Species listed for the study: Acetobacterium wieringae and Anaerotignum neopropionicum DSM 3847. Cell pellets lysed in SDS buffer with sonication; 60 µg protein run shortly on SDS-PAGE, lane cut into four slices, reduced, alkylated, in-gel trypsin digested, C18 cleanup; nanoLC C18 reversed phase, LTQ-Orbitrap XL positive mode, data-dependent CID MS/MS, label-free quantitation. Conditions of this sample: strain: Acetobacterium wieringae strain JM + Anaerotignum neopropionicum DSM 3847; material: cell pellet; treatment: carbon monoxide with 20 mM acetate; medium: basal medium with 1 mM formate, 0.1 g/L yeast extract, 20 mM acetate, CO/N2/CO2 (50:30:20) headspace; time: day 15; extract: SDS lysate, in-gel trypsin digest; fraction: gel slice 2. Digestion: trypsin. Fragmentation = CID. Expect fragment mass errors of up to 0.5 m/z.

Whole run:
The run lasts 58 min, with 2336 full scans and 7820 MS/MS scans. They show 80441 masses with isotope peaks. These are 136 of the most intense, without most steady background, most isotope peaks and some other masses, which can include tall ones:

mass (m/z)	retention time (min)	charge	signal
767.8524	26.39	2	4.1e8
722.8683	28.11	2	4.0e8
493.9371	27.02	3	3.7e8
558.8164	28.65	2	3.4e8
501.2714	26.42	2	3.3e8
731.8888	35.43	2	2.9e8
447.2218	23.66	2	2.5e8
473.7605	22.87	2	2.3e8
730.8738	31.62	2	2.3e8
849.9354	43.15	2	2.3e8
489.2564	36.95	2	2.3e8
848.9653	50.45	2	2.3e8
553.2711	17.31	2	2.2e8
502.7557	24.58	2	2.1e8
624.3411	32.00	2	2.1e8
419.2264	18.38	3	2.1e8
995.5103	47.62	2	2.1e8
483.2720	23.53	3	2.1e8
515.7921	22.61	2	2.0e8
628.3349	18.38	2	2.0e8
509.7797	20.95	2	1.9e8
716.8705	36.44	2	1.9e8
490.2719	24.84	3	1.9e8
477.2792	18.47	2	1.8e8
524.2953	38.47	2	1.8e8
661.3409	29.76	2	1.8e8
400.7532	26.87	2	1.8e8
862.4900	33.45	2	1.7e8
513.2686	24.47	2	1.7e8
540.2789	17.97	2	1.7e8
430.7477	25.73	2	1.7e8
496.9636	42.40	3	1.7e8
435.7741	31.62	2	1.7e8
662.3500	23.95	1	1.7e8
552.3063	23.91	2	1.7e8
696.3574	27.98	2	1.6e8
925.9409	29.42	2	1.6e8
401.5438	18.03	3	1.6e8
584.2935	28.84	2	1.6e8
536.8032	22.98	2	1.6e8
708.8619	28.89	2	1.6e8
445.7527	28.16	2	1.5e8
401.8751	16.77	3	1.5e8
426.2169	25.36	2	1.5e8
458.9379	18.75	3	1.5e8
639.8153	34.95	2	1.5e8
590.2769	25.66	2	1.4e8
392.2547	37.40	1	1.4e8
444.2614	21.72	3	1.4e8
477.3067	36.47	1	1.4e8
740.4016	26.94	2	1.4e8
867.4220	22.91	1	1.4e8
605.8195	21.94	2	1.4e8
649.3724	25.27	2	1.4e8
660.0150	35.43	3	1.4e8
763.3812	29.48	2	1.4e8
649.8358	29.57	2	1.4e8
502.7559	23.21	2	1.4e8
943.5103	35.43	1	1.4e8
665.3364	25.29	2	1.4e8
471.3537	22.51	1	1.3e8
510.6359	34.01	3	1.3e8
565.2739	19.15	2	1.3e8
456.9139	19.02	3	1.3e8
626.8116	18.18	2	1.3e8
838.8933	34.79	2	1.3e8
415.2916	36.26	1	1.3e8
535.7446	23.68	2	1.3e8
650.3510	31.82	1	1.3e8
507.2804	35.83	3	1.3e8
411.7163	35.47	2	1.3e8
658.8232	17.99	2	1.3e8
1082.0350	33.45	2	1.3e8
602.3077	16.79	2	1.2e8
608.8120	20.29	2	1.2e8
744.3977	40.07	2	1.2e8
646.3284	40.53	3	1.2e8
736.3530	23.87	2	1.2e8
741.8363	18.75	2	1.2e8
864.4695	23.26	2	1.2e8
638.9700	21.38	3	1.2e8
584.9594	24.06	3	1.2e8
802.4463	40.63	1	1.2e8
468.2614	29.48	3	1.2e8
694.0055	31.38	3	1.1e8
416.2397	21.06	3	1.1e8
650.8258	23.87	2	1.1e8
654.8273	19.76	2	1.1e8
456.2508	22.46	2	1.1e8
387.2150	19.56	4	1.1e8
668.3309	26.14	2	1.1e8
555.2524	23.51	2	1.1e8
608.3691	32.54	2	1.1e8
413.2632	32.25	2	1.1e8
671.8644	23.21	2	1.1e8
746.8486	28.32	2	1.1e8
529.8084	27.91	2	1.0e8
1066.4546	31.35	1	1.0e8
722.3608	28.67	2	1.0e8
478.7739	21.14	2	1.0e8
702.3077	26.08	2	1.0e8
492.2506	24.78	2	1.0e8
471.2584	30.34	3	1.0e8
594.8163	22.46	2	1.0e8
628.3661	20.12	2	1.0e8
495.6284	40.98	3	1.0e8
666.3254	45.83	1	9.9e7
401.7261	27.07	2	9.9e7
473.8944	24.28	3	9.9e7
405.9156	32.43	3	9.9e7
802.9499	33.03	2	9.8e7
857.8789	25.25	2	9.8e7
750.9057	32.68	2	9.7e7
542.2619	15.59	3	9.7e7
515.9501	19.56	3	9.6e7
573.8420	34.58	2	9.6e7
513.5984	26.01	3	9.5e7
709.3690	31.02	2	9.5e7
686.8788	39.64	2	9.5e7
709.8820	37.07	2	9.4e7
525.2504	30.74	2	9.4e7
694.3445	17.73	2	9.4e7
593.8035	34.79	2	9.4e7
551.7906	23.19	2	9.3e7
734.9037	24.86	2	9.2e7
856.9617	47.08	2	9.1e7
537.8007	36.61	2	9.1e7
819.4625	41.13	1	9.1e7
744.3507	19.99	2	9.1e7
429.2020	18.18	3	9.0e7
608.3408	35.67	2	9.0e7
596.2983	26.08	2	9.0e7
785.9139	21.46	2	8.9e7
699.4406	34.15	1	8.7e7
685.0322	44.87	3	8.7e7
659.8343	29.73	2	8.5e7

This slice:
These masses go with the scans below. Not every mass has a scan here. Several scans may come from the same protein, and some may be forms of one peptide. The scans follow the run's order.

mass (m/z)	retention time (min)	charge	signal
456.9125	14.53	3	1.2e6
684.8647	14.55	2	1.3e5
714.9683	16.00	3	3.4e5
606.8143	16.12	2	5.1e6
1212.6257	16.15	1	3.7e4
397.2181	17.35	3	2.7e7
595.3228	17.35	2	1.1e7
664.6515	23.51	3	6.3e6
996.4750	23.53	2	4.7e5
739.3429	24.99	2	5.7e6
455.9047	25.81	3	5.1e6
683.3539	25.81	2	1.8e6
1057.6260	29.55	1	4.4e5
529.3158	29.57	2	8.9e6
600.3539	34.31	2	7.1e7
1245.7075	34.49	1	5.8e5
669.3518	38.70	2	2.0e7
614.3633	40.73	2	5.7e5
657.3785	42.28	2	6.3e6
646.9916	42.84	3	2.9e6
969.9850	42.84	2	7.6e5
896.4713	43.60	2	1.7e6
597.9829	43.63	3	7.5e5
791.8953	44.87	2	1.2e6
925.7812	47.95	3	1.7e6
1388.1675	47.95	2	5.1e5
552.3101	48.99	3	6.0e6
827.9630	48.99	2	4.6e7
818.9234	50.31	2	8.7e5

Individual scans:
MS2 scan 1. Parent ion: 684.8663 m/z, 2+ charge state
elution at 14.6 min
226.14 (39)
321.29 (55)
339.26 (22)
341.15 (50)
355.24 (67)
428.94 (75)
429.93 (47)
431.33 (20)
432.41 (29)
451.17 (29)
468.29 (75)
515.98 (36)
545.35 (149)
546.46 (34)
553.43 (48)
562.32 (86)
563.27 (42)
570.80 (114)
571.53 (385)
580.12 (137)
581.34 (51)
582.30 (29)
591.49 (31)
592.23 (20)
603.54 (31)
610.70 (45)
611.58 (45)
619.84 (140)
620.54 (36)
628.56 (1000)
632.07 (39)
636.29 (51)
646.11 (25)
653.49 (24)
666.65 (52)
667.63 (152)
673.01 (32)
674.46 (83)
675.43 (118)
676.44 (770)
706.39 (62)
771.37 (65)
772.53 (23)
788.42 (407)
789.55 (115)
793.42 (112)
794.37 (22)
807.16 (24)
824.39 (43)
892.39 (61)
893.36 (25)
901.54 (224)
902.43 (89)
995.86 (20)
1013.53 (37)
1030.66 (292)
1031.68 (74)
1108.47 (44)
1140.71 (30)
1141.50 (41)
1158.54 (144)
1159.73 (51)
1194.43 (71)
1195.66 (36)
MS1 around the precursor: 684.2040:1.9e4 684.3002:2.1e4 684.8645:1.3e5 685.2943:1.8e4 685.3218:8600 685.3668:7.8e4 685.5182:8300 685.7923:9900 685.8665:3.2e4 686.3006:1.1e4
Fragment matches:
321.29	b3-H2O
339.26	b3
431.33	y3
468.29	b4
515.98	y8^2+
545.35	y4
546.46	y4 13C
570.80	y9-H2O^2+
580.12	y9^2+
581.34	b5
628.56	y10^2+
674.46	y5
771.37	y6-NH3
772.53	y6-NH3 13C
788.42	y6
789.55	y6 13C
824.39	b7
901.54	y7
902.43	y7 13C
1013.53	y8-NH3
1030.66	y8
1031.68	y8 13C
1140.71	y9-H2O
1141.50	y9-NH3
1158.54	y9
1159.73	y9 13C
Likeliest peptide: LPQEINENQKR
Conf.: 99%
Protein: Ferrous iron transport protein B (feoB_2, A0A136WCM2, Anaerotignum neopropionicum)

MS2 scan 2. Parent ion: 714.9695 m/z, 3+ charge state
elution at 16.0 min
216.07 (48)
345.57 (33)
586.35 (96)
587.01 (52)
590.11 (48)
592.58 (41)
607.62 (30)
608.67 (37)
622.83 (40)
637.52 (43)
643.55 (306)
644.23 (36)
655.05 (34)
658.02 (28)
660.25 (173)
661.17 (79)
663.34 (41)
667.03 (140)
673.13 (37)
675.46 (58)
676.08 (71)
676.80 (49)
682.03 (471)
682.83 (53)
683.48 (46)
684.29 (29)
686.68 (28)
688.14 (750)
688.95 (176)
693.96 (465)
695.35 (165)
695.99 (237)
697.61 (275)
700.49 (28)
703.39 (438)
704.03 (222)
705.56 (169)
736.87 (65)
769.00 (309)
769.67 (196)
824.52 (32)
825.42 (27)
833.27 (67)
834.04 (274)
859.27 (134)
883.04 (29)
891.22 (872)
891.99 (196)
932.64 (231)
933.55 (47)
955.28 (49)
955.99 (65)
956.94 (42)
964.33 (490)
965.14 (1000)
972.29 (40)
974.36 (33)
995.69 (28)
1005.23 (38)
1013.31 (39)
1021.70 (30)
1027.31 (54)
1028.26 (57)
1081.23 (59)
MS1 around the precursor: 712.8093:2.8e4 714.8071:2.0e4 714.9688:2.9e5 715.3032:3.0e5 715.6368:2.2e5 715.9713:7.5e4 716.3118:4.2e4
Fragment matches:
216.07	b2
586.35	y11^2+
643.55	y17^3+
660.25	y12^2+
695.35	y13^2+
769.00	y14^2+
891.22	y16^2+
964.33	y17^2+
972.29	b8
1021.70	y18^2+
Likeliest peptide: TNM(ox)DEFAM(ox)GSSTENSAYKK
Conf.: 99%
Protein: Glutamyl-tRNA(Gln) amidotransferase subunit A (gatA, A0ABY6HF40, Acetobacterium wieringae)

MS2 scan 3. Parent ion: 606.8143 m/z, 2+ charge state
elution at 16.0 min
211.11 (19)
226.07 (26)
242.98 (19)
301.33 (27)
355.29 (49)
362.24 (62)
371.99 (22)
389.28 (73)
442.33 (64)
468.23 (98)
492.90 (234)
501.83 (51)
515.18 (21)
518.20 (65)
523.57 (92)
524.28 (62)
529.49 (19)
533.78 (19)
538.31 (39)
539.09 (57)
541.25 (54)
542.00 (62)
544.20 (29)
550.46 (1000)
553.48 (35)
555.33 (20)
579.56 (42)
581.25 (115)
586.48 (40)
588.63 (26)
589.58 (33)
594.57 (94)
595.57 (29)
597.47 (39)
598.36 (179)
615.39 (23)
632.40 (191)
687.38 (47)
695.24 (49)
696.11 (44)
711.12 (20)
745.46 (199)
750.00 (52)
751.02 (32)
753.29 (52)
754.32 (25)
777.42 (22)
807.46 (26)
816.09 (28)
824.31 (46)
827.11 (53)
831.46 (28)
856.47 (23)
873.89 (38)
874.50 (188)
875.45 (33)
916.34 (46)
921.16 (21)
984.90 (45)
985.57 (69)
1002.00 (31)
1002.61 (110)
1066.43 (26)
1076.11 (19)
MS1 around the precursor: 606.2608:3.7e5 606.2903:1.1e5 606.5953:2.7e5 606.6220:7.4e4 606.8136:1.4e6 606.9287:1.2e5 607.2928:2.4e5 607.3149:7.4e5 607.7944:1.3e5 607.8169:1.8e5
Relative to scan 1, this peptide measures about 156.10 Da lighter. Recurring here: that scan's b4 and b5. Moved by the same mass: that scan's y4 to 389.28 (y3 here), y5 to 518.20 (y4 here), y6 to 632.40 (y5 here), y7 to 745.46 (y6 here), y8 to 874.50 (y7 here).
Fragment matches:
211.11	b2
389.28	y3
468.23	b4
492.90	y8-H2O^2+
518.20	y4
550.46	y9^2+
581.25	b5
615.39	y5-NH3
632.40	y5
745.46	y6
807.46	b7-NH3
856.47	y7-H2O
874.50	y7
875.45	y7 13C
985.57	y8-NH3
1002.61	y8
1066.43	b9
Likeliest peptide: LPQEINENQK
Conf.: 99%
Protein: Ferrous iron transport protein B (feoB_2, A0A136WCM2, Anaerotignum neopropionicum)

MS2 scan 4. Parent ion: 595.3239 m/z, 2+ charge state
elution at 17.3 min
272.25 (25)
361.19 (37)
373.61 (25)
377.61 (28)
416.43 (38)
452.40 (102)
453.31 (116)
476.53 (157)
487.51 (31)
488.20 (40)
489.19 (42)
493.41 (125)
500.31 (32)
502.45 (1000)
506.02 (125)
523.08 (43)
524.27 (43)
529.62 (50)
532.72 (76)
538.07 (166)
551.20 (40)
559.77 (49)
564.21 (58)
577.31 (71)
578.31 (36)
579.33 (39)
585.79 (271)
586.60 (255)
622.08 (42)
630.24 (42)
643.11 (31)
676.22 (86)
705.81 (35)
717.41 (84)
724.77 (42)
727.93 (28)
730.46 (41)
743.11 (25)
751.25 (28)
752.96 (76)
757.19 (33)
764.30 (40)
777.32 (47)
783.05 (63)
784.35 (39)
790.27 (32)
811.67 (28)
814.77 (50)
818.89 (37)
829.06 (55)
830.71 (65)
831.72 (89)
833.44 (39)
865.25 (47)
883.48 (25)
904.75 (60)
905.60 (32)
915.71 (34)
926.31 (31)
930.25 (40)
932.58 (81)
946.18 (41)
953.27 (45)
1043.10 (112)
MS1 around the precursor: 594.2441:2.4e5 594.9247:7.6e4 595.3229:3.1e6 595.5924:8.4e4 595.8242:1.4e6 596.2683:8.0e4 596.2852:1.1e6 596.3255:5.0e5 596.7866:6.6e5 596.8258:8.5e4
Fragment matches:
361.19	y3
476.53	y4
493.41	y9-H2O^2+
502.45	y9^2+
717.41	y6
831.72	y7
932.58	y8
Likeliest peptide: ADATNLKDTIK
Conf.: 99%
Protein: Flagellar hook-associated protein 2 (FXB42_08965, A0A5D0WPJ0, Acetobacterium wieringae)

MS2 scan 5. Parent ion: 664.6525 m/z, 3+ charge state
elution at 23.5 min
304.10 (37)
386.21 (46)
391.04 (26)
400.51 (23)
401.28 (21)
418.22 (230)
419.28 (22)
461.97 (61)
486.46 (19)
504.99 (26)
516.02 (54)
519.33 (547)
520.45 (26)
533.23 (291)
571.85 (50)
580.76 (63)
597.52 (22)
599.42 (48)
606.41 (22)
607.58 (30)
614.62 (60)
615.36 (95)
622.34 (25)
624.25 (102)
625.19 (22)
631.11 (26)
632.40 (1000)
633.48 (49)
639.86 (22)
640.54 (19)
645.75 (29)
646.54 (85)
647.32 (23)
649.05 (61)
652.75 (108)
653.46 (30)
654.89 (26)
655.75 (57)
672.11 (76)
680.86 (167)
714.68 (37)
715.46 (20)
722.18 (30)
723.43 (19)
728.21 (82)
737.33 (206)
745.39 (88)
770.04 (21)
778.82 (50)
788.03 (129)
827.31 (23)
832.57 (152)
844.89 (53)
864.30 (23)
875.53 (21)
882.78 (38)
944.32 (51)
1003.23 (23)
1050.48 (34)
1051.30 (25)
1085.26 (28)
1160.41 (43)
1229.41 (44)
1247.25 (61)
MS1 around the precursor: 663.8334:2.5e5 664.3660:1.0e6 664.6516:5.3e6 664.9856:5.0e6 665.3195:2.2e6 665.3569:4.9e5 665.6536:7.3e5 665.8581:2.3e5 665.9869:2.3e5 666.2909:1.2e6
Fragment matches:
304.10	y2
418.22	y3
419.28	y3 13C
519.33	y4
520.45	y4 13C
580.76	b10^2+
599.42	b5
615.36	y5-NH3 or b11-H2O^2+
624.25	b11^2+
632.40	y5
633.48	y5 13C
639.86	y11^2+
680.86	b12^2+
728.21	b13-H2O^2+ or y6-NH3
737.33	b13^2+
745.39	y6
788.03	b14^2+
832.57	y7
844.89	b15^2+
944.32	b8
1160.41	b10
Likeliest peptide: VEKELDDDSESIITNER
Conf.: 99%
Protein: Ferrous iron transport protein B (feoB_2, A0A136WCM2, Anaerotignum neopropionicum)

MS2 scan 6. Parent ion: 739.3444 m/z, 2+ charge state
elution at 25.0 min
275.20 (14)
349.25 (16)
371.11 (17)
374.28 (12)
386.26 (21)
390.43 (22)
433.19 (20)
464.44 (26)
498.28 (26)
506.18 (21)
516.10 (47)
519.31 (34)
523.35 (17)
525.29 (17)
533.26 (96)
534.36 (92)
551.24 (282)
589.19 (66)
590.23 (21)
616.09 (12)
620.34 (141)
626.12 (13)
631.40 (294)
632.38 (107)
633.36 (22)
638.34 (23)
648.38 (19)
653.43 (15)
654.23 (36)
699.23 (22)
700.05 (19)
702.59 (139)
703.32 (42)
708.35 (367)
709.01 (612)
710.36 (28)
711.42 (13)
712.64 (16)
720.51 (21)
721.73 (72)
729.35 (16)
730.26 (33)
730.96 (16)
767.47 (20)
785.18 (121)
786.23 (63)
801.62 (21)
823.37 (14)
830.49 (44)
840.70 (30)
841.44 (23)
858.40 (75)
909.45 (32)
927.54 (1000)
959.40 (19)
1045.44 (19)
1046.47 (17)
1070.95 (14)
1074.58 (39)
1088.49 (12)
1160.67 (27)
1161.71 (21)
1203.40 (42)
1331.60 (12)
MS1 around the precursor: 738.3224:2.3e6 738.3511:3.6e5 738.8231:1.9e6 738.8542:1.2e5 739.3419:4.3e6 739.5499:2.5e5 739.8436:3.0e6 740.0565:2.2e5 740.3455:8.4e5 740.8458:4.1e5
Fragment matches:
275.20	y2
386.26	b4-H2O
390.43	y3
464.44	y8^2+
519.31	y4
533.26	b5-H2O
551.24	b5
620.34	y5
631.40	b6-NH3
632.38	b6-NH3 13C
638.34	y11^2+
830.49	y7
841.44	b8-NH3
858.40	b8
909.45	y8-H2O
927.54	y8
1074.58	y9
1088.49	b10
1331.60	b12
Likeliest peptide: SDSNFPPLTEDQK
Conf.: 99%
Protein: Flagellar hook-associated protein 2 (FXB42_08965, A0A5D0WPJ0, Acetobacterium wieringae)

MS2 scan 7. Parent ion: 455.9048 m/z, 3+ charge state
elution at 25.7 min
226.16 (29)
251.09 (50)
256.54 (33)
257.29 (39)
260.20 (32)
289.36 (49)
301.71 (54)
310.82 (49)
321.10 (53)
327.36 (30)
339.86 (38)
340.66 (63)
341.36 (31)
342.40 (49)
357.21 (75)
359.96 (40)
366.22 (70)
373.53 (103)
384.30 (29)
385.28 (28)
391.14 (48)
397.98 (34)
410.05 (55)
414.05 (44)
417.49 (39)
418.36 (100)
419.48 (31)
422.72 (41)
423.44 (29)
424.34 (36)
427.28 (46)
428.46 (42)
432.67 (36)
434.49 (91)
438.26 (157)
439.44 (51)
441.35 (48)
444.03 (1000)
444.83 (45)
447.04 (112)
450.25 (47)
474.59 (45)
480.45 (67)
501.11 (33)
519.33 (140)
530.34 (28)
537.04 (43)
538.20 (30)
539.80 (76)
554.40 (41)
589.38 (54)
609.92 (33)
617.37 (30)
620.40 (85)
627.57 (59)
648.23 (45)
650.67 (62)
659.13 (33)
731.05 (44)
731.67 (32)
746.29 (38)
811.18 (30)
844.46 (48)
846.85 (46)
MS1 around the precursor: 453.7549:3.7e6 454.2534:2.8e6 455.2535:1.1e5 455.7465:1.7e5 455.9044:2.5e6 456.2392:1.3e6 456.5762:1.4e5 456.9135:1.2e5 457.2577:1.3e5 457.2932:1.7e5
Fragment matches:
289.36	y2
373.53	b6^2+ or b3-H2O
418.36	y3
419.48	y3 13C
519.33	y4
617.37	b5
620.40	y5
Likeliest peptide: FKDILETTENR
Conf.: 99%
Protein: Small ribosomal subunit protein uS4 (rpsD, A0A1F2PLW5, Acetobacterium wieringae)

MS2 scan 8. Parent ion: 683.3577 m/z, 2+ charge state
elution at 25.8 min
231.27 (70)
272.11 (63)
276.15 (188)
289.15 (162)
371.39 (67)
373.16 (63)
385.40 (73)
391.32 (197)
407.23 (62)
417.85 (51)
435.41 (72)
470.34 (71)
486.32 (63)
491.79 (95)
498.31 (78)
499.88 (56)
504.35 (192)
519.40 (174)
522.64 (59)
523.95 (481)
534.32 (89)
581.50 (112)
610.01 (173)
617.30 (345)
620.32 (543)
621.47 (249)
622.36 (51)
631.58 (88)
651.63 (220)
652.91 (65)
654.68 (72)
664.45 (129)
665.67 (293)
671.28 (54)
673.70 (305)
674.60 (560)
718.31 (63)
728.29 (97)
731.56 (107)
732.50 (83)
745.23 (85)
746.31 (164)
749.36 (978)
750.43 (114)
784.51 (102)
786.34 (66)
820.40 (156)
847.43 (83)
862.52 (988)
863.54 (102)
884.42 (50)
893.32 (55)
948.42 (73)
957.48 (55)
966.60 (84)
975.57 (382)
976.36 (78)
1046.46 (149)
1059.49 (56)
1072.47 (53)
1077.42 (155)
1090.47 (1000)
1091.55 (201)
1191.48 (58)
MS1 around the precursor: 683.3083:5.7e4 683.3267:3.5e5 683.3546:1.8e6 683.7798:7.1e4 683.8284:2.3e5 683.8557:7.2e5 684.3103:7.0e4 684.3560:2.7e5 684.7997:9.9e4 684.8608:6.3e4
Same neutral mass as scan 7, at another charge and at about the same time. Recurring here: scan 7's b5, y2, y4 and y5.
Fragment matches:
272.11	y2-NH3
276.15	b2
289.15	y2
373.16	b3-H2O
391.32	b3
486.32	b4-H2O
504.35	b4
519.40	y4
610.01	y10^2+
617.30	b5
620.32	y5
621.47	y5 13C
674.60	parent-H2O^2+
728.29	b6-H2O
746.31	b6
749.36	y6
750.43	y6 13C
847.43	b7
862.52	y7
863.54	y7 13C
948.42	b8
957.48	y8-H2O
975.57	y8
1059.49	b9-H2O
1072.47	y9-H2O
1077.42	b9
1090.47	y9
1091.55	y9 13C
1191.48	b10
Likeliest peptide: FKDILETTENR
Conf.: 99%
Protein: Small ribosomal subunit protein uS4 (rpsD, A0A1F2PLW5, Acetobacterium wieringae)

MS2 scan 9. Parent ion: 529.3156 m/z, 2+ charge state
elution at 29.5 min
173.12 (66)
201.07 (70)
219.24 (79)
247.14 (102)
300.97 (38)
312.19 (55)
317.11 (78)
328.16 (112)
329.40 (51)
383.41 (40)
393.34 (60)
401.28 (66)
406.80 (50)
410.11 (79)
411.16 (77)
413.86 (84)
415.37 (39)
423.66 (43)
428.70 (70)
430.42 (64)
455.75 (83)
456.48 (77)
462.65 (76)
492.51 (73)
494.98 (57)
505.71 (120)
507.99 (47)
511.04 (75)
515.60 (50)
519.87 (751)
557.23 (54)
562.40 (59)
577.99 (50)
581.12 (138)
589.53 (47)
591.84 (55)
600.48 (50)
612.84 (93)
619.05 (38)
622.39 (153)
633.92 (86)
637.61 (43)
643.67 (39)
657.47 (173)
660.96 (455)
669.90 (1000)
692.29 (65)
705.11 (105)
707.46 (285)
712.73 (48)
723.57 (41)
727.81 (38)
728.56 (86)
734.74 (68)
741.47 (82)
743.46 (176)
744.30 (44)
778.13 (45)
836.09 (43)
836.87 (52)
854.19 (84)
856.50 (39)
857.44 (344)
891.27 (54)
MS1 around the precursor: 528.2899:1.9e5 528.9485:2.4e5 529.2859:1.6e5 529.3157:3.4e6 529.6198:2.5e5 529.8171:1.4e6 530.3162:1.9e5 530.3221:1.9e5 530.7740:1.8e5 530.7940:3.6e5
Fragment matches:
173.12	a2
201.07	b2
312.19	b3-H2O
317.11	y3
401.28	b4
430.42	y4
519.87	parent-H2O^2+
600.48	y6
657.47	y7
728.56	y8
741.47	b8
857.44	y9
Likeliest peptide: LSEAGGILLGK
Conf.: 99%
Protein: Glutamyl-tRNA(Gln) amidotransferase subunit A (gatA, A0ABY6HF40, Acetobacterium wieringae)

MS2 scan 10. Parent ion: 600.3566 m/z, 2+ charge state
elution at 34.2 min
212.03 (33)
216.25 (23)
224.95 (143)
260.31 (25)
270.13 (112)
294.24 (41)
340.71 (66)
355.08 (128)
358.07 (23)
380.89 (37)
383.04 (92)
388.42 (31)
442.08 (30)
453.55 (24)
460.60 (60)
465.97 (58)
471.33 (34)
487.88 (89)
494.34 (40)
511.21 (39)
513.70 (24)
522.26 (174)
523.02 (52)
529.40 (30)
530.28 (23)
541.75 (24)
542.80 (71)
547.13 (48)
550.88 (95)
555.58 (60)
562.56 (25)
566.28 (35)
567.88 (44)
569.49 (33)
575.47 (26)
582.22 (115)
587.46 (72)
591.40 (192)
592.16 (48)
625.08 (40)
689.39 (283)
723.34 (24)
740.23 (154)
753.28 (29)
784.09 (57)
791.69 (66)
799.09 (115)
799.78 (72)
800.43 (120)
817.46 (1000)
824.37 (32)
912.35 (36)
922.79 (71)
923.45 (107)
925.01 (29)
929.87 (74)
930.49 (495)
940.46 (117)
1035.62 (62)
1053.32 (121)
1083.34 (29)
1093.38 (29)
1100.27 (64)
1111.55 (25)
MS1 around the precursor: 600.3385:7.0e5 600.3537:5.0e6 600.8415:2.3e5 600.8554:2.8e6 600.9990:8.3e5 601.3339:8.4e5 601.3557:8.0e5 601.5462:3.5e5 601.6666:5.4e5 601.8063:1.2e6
Fragment matches:
260.31	y2
270.13	b3
355.08	a4 or y3-H2O
383.04	b4
494.34	b5-NH3
511.21	b5
522.26	y9^2+
550.88	y10^2+
591.40	parent-H2O^2+
689.39	y6
723.34	b7-NH3
740.23	b7
800.43	y7-NH3
817.46	y7
923.45	b9-NH3
930.49	y8
940.46	b9
1035.62	b10-H2O
1053.32	b10
Likeliest peptide: VGLLQNDSILK
Conf.: 99%
Protein: Flagellar hook-associated protein 2 (FXB42_08965, A0A5D0WPJ0, Acetobacterium wieringae)

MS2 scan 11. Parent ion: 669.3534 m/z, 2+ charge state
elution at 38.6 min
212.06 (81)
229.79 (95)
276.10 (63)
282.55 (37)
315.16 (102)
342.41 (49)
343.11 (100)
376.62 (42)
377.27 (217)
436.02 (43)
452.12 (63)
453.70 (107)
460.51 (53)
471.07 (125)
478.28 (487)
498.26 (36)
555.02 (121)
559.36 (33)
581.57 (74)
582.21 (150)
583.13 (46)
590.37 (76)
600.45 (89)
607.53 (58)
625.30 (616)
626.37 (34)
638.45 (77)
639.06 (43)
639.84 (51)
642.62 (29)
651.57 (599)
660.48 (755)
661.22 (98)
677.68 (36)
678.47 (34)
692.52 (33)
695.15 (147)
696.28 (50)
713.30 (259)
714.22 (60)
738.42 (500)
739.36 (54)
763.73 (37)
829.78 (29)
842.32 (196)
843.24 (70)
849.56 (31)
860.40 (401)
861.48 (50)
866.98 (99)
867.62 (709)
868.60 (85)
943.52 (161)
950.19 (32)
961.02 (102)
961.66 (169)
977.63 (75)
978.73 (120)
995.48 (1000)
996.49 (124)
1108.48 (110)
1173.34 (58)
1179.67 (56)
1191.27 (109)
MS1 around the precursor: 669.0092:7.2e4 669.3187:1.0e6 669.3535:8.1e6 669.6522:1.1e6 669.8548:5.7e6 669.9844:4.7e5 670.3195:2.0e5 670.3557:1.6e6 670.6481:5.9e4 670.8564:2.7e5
Fragment matches:
212.06	b3-H2O
229.79	b3
276.10	y2
315.16	a4
343.11	b4
377.27	y3
471.07	b5
478.28	y4
498.26	y8^2+
555.02	y9^2+
582.21	b6-H2O
590.37	y10^2+
600.45	b6
625.30	y5
626.37	y5 13C
660.48	parent-H2O^2+
695.15	b7-H2O
713.30	b7
714.22	b7 13C
738.42	y6
739.36	y6 13C
842.32	b8-H2O
860.40	b8
861.48	b8 13C
867.62	y7
868.60	y7 13C
943.52	b9-H2O
961.66	b9
995.48	y8
996.49	y8 13C
1108.48	y9
1179.67	y10
Likeliest peptide: GTAIQELFTTEK
Conf.: 99%
Protein: Flagellar hook-associated protein 2 (FXB42_08965, A0A5D0WPJ0, Acetobacterium wieringae)

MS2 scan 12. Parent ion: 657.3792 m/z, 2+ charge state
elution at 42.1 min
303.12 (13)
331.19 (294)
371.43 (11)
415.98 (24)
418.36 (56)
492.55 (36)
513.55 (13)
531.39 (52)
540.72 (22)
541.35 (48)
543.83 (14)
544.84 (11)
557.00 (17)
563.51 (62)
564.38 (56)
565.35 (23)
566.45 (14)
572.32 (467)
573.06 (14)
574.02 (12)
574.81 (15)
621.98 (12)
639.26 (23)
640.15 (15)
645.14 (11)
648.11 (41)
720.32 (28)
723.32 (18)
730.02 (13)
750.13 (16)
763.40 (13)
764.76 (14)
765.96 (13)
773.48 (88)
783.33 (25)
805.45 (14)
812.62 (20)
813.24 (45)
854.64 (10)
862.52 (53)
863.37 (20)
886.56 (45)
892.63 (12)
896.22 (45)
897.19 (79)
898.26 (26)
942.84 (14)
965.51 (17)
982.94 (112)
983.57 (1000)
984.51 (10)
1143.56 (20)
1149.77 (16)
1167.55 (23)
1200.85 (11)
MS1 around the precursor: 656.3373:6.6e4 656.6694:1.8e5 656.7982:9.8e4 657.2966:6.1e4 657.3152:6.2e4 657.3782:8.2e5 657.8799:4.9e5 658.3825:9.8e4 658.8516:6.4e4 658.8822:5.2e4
Fragment matches:
331.19	b3 or y3
418.36	y4
492.55	y9^2+
531.39	y5
541.35	b5
563.51	y10-H2O^2+
572.32	y10^2+
773.48	y7
783.33	b7
886.56	y8
983.57	y9
984.51	y9 13C
1167.55	b11
Likeliest peptide: LGC(cam)PILEISALK
Conf.: 99%
Protein: Ferrous iron transport protein B (feoB_2, A0A136WCM2, Anaerotignum neopropionicum)

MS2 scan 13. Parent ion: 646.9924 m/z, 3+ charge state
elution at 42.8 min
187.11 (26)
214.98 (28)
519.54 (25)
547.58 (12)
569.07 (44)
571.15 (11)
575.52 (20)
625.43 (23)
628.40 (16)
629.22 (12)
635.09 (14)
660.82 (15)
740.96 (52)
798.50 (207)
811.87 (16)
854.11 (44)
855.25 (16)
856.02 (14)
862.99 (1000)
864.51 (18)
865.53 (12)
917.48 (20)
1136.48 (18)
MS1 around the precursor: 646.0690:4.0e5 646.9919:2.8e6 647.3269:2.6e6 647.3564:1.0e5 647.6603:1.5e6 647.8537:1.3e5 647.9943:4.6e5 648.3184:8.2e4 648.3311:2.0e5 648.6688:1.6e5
Fragment matches:
187.11	a2
214.98	b2
519.54	y10^2+
569.07	y11^2+
625.43	y12^2+
740.96	y14^2+
798.50	y15^2+
854.11	y16-H2O^2+
862.99	y16^2+
Likeliest peptide: DVEDC(cam)ALVLNAIVGHDAK
Conf.: 90%
Protein: Glutamyl-tRNA(Gln) amidotransferase subunit A (gatA, A0ABY6HF40, Acetobacterium wieringae)

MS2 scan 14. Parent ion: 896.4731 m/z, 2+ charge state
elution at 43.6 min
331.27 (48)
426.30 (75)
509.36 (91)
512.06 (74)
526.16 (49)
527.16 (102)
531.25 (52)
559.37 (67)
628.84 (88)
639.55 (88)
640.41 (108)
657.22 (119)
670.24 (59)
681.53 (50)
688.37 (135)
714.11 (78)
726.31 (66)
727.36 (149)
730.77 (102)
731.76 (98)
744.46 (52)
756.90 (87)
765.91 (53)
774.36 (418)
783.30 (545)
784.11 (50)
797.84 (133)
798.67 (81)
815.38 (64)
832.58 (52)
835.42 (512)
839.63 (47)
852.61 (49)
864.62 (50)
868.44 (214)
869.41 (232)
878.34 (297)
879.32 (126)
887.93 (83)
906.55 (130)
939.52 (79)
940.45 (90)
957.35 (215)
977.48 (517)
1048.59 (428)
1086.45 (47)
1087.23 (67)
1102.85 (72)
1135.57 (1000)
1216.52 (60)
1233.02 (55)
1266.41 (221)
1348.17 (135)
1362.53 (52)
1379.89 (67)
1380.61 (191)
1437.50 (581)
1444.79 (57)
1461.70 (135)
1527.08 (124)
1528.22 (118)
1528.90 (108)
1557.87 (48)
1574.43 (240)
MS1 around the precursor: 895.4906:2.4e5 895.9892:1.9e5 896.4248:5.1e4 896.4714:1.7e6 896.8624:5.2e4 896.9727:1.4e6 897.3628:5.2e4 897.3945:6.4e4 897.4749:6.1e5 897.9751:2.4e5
Fragment matches:
331.27	y3
426.30	y4-H2O
509.36	b5-NH3
526.16	b5
559.37	y5
640.41	b6-NH3
657.22	b6
670.24	y6-H2O
688.37	y6
726.31	b7-H2O
727.36	b7-NH3
744.46	b7
774.36	y15-H2O^2+
783.30	y15^2+
815.38	b8
835.42	y7
868.44	b9-H2O
869.41	b9-NH3
906.55	y8
939.52	b10-H2O
940.45	b10-NH3
957.35	b10
977.48	y9
1048.59	y10
1086.45	b11-H2O
1135.57	y11
1216.52	b12-NH3
1266.41	y12
1362.53	y13-H2O
1380.61	y13
1437.50	y14
1444.79	b14-NH3
1461.70	b14
1557.87	b15-NH3
Likeliest peptide: ILQGNMSAAAFEDIIAK
Conf.: 99%
Protein: Ferrous iron transport protein B (feoB_2, A0A136WCM2, Anaerotignum neopropionicum)

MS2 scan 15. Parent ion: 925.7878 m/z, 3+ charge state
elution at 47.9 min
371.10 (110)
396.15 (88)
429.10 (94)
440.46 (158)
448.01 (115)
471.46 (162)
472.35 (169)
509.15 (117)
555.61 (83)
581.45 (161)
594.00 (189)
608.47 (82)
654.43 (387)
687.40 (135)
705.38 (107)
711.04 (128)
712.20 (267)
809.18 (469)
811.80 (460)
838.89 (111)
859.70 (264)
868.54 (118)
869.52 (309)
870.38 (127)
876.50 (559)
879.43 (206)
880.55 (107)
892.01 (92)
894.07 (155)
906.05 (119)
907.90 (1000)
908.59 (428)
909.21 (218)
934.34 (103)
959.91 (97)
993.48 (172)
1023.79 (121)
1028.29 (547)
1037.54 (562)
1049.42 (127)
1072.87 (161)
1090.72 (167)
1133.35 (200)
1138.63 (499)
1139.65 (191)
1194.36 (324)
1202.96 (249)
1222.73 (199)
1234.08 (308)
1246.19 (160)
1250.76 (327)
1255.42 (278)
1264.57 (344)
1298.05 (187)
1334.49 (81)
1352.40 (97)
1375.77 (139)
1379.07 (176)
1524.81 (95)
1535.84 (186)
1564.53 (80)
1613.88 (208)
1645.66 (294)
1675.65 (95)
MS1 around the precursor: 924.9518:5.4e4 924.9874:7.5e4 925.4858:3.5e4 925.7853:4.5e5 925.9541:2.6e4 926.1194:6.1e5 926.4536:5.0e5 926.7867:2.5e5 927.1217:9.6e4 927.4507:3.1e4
Fragment matches:
371.10	b4
396.15	y7^2+
472.35	a5
712.20	y13^2+
1037.54	y19^2+
1049.42	b20^2+
1072.87	y20^2+
1138.63	y21^2+ or b11
1202.96	y22^2+
1222.73	y11
1250.76	y23-H2O^2+
1264.57	b24^2+
Likeliest peptide: GSLIEMAGYESTLSNTENSITESITK
Conf.: 90%
Protein: Flagellar hook-associated protein 2 (FXB42_08965, A0A5D0WPJ0, Acetobacterium wieringae)

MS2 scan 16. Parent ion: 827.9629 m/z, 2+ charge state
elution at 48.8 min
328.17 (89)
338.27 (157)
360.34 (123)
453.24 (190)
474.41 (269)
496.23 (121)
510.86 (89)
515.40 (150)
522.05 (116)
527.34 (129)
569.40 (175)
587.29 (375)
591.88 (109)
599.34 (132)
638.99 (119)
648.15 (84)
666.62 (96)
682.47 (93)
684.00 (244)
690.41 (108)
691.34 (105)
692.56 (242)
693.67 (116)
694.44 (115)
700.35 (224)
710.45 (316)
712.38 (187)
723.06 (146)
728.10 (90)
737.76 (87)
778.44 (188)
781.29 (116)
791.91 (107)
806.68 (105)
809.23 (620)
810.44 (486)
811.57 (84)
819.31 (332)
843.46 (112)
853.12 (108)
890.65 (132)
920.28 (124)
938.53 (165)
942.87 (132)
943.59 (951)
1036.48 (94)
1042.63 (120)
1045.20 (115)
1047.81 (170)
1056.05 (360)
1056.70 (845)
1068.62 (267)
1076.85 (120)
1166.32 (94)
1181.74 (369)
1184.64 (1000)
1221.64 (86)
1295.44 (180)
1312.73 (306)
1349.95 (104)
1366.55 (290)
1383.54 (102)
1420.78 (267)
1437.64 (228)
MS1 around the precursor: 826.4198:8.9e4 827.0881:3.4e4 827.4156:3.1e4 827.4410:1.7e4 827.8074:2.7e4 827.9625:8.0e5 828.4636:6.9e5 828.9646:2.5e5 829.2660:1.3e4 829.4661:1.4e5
Fragment matches:
360.34	y4
453.24	b5-H2O
474.41	y5
569.40	y6-H2O
587.29	y6
599.34	b6
682.47	y7-H2O
692.56	y13^2+
700.35	y7
712.38	b7
819.31	parent-H2O^2+
938.53	b9-NH3
943.59	y9
1056.70	y10
1068.62	b10
1181.74	b11
1184.64	y11
1312.73	y12
1383.54	y13
1420.78	b14-NH3
1437.64	b14
Likeliest peptide: TGIAQQLNEIINAAAK
Conf.: 99%
Protein: Flagellar hook-associated protein 2 (FXB42_08965, A0A5D0WPJ0, Acetobacterium wieringae)

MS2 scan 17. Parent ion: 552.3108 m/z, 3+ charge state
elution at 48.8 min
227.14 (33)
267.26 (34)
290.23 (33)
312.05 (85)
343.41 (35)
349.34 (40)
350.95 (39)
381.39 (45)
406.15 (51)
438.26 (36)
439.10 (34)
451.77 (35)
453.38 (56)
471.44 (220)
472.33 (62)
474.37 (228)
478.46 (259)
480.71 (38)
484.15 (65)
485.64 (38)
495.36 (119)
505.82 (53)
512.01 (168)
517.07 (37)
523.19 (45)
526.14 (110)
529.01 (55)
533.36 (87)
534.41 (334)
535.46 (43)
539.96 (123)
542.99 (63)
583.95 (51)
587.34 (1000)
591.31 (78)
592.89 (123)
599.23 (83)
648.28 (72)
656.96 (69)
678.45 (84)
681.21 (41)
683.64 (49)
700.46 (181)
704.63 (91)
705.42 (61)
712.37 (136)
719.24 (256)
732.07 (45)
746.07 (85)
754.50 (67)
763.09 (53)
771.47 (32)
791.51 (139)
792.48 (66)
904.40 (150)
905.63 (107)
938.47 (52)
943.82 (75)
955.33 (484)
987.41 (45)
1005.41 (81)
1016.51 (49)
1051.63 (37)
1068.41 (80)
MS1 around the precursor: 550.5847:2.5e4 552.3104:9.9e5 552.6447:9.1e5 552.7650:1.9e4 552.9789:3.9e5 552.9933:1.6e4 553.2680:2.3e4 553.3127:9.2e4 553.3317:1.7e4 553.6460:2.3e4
Same neutral mass as scan 16, in a different charge state and at about the same time. Recurring here: scan 16's b6, b7, b10, y5, y6 and y7.
Fragment matches:
471.44	b5
474.37	y5
478.46	b9^2+
529.01	y10^2+
534.41	b10^2+
587.34	y6
591.31	b11^2+
592.89	y11^2+
599.23	b6
656.96	y12^2+
700.46	y7
712.37	b7
719.24	b14^2+
746.07	b15-H2O^2+
955.33	b9
1068.41	b10
Likeliest peptide: TGIAQQLNEIINAAAK
Conf.: 90%
Protein: Flagellar hook-associated protein 2 (FXB42_08965, A0A5D0WPJ0, Acetobacterium wieringae)

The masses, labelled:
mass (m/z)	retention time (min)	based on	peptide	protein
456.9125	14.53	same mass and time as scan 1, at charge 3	LPQEINENQKR	Ferrous iron transport protein B (A0A136WCM2)
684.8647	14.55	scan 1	LPQEINENQKR	Ferrous iron transport protein B (A0A136WCM2)
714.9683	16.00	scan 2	TNM(ox)DEFAM(ox)GSSTENSAYKK	gatA
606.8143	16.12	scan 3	LPQEINENQK	Ferrous iron transport protein B (A0A136WCM2)
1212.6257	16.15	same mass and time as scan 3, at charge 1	LPQEINENQK	Ferrous iron transport protein B (A0A136WCM2)
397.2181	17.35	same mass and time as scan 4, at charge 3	ADATNLKDTIK	Flagellar hook-associated protein 2 (A0A5D0WPJ0)
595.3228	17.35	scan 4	ADATNLKDTIK	Flagellar hook-associated protein 2 (A0A5D0WPJ0)
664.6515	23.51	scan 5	VEKELDDDSESIITNER	Ferrous iron transport protein B (A0A136WCM2)
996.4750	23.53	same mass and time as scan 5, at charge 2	VEKELDDDSESIITNER	Ferrous iron transport protein B (A0A136WCM2)
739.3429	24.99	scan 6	SDSNFPPLTEDQK	Flagellar hook-associated protein 2 (A0A5D0WPJ0)
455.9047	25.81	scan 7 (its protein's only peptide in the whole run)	FKDILETTENR	rpsD (rests on one peptide)
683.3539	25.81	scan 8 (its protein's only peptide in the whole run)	FKDILETTENR	rpsD (rests on one peptide)
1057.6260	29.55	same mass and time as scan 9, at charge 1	LSEAGGILLGK	gatA
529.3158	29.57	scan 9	LSEAGGILLGK	gatA
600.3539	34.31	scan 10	VGLLQNDSILK	Flagellar hook-associated protein 2 (A0A5D0WPJ0)
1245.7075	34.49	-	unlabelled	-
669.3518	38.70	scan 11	GTAIQELFTTEK	Flagellar hook-associated protein 2 (A0A5D0WPJ0)
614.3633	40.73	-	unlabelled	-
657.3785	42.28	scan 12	LGC(cam)PILEISALK	Ferrous iron transport protein B (A0A136WCM2)
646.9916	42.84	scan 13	DVEDC(cam)ALVLNAIVGHDAK	gatA
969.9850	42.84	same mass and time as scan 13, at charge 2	DVEDC(cam)ALVLNAIVGHDAK	gatA
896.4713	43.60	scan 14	ILQGNMSAAAFEDIIAK	Ferrous iron transport protein B (A0A136WCM2)
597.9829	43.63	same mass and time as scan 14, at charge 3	ILQGNMSAAAFEDIIAK	Ferrous iron transport protein B (A0A136WCM2)
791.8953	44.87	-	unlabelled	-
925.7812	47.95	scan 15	GSLIEMAGYESTLSNTENSITESITK	Flagellar hook-associated protein 2 (A0A5D0WPJ0)
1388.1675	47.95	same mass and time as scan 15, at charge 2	GSLIEMAGYESTLSNTENSITESITK	Flagellar hook-associated protein 2 (A0A5D0WPJ0)
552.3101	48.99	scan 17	TGIAQQLNEIINAAAK	Flagellar hook-associated protein 2 (A0A5D0WPJ0)
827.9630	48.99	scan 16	TGIAQQLNEIINAAAK	Flagellar hook-associated protein 2 (A0A5D0WPJ0)
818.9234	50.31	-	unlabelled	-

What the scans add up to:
- Scans 1, 3, 5, 12 and 14: 5 peptides of Ferrous iron transport protein B (feoB_2, A0A136WCM2, Anaerotignum neopropionicum). These scans cover residues 135-146, 187-197 and 210-243 of its 722 residues.
- Scans 2, 9 and 13: 3 peptides of Glutamyl-tRNA(Gln) amidotransferase subunit A (gatA, A0ABY6HF40, Acetobacterium wieringae). These scans cover residues 111-140 and 219-236 of its 490 residues.
- Scans 4, 6, 10, 11, 15, 16 and 17: 6 peptides of Flagellar hook-associated protein 2 (FXB42_08965, A0A5D0WPJ0, Acetobacterium wieringae). These scans cover residues 404-414, 435-447, 464-474, 526-553 and 562-587 of its 634 residues.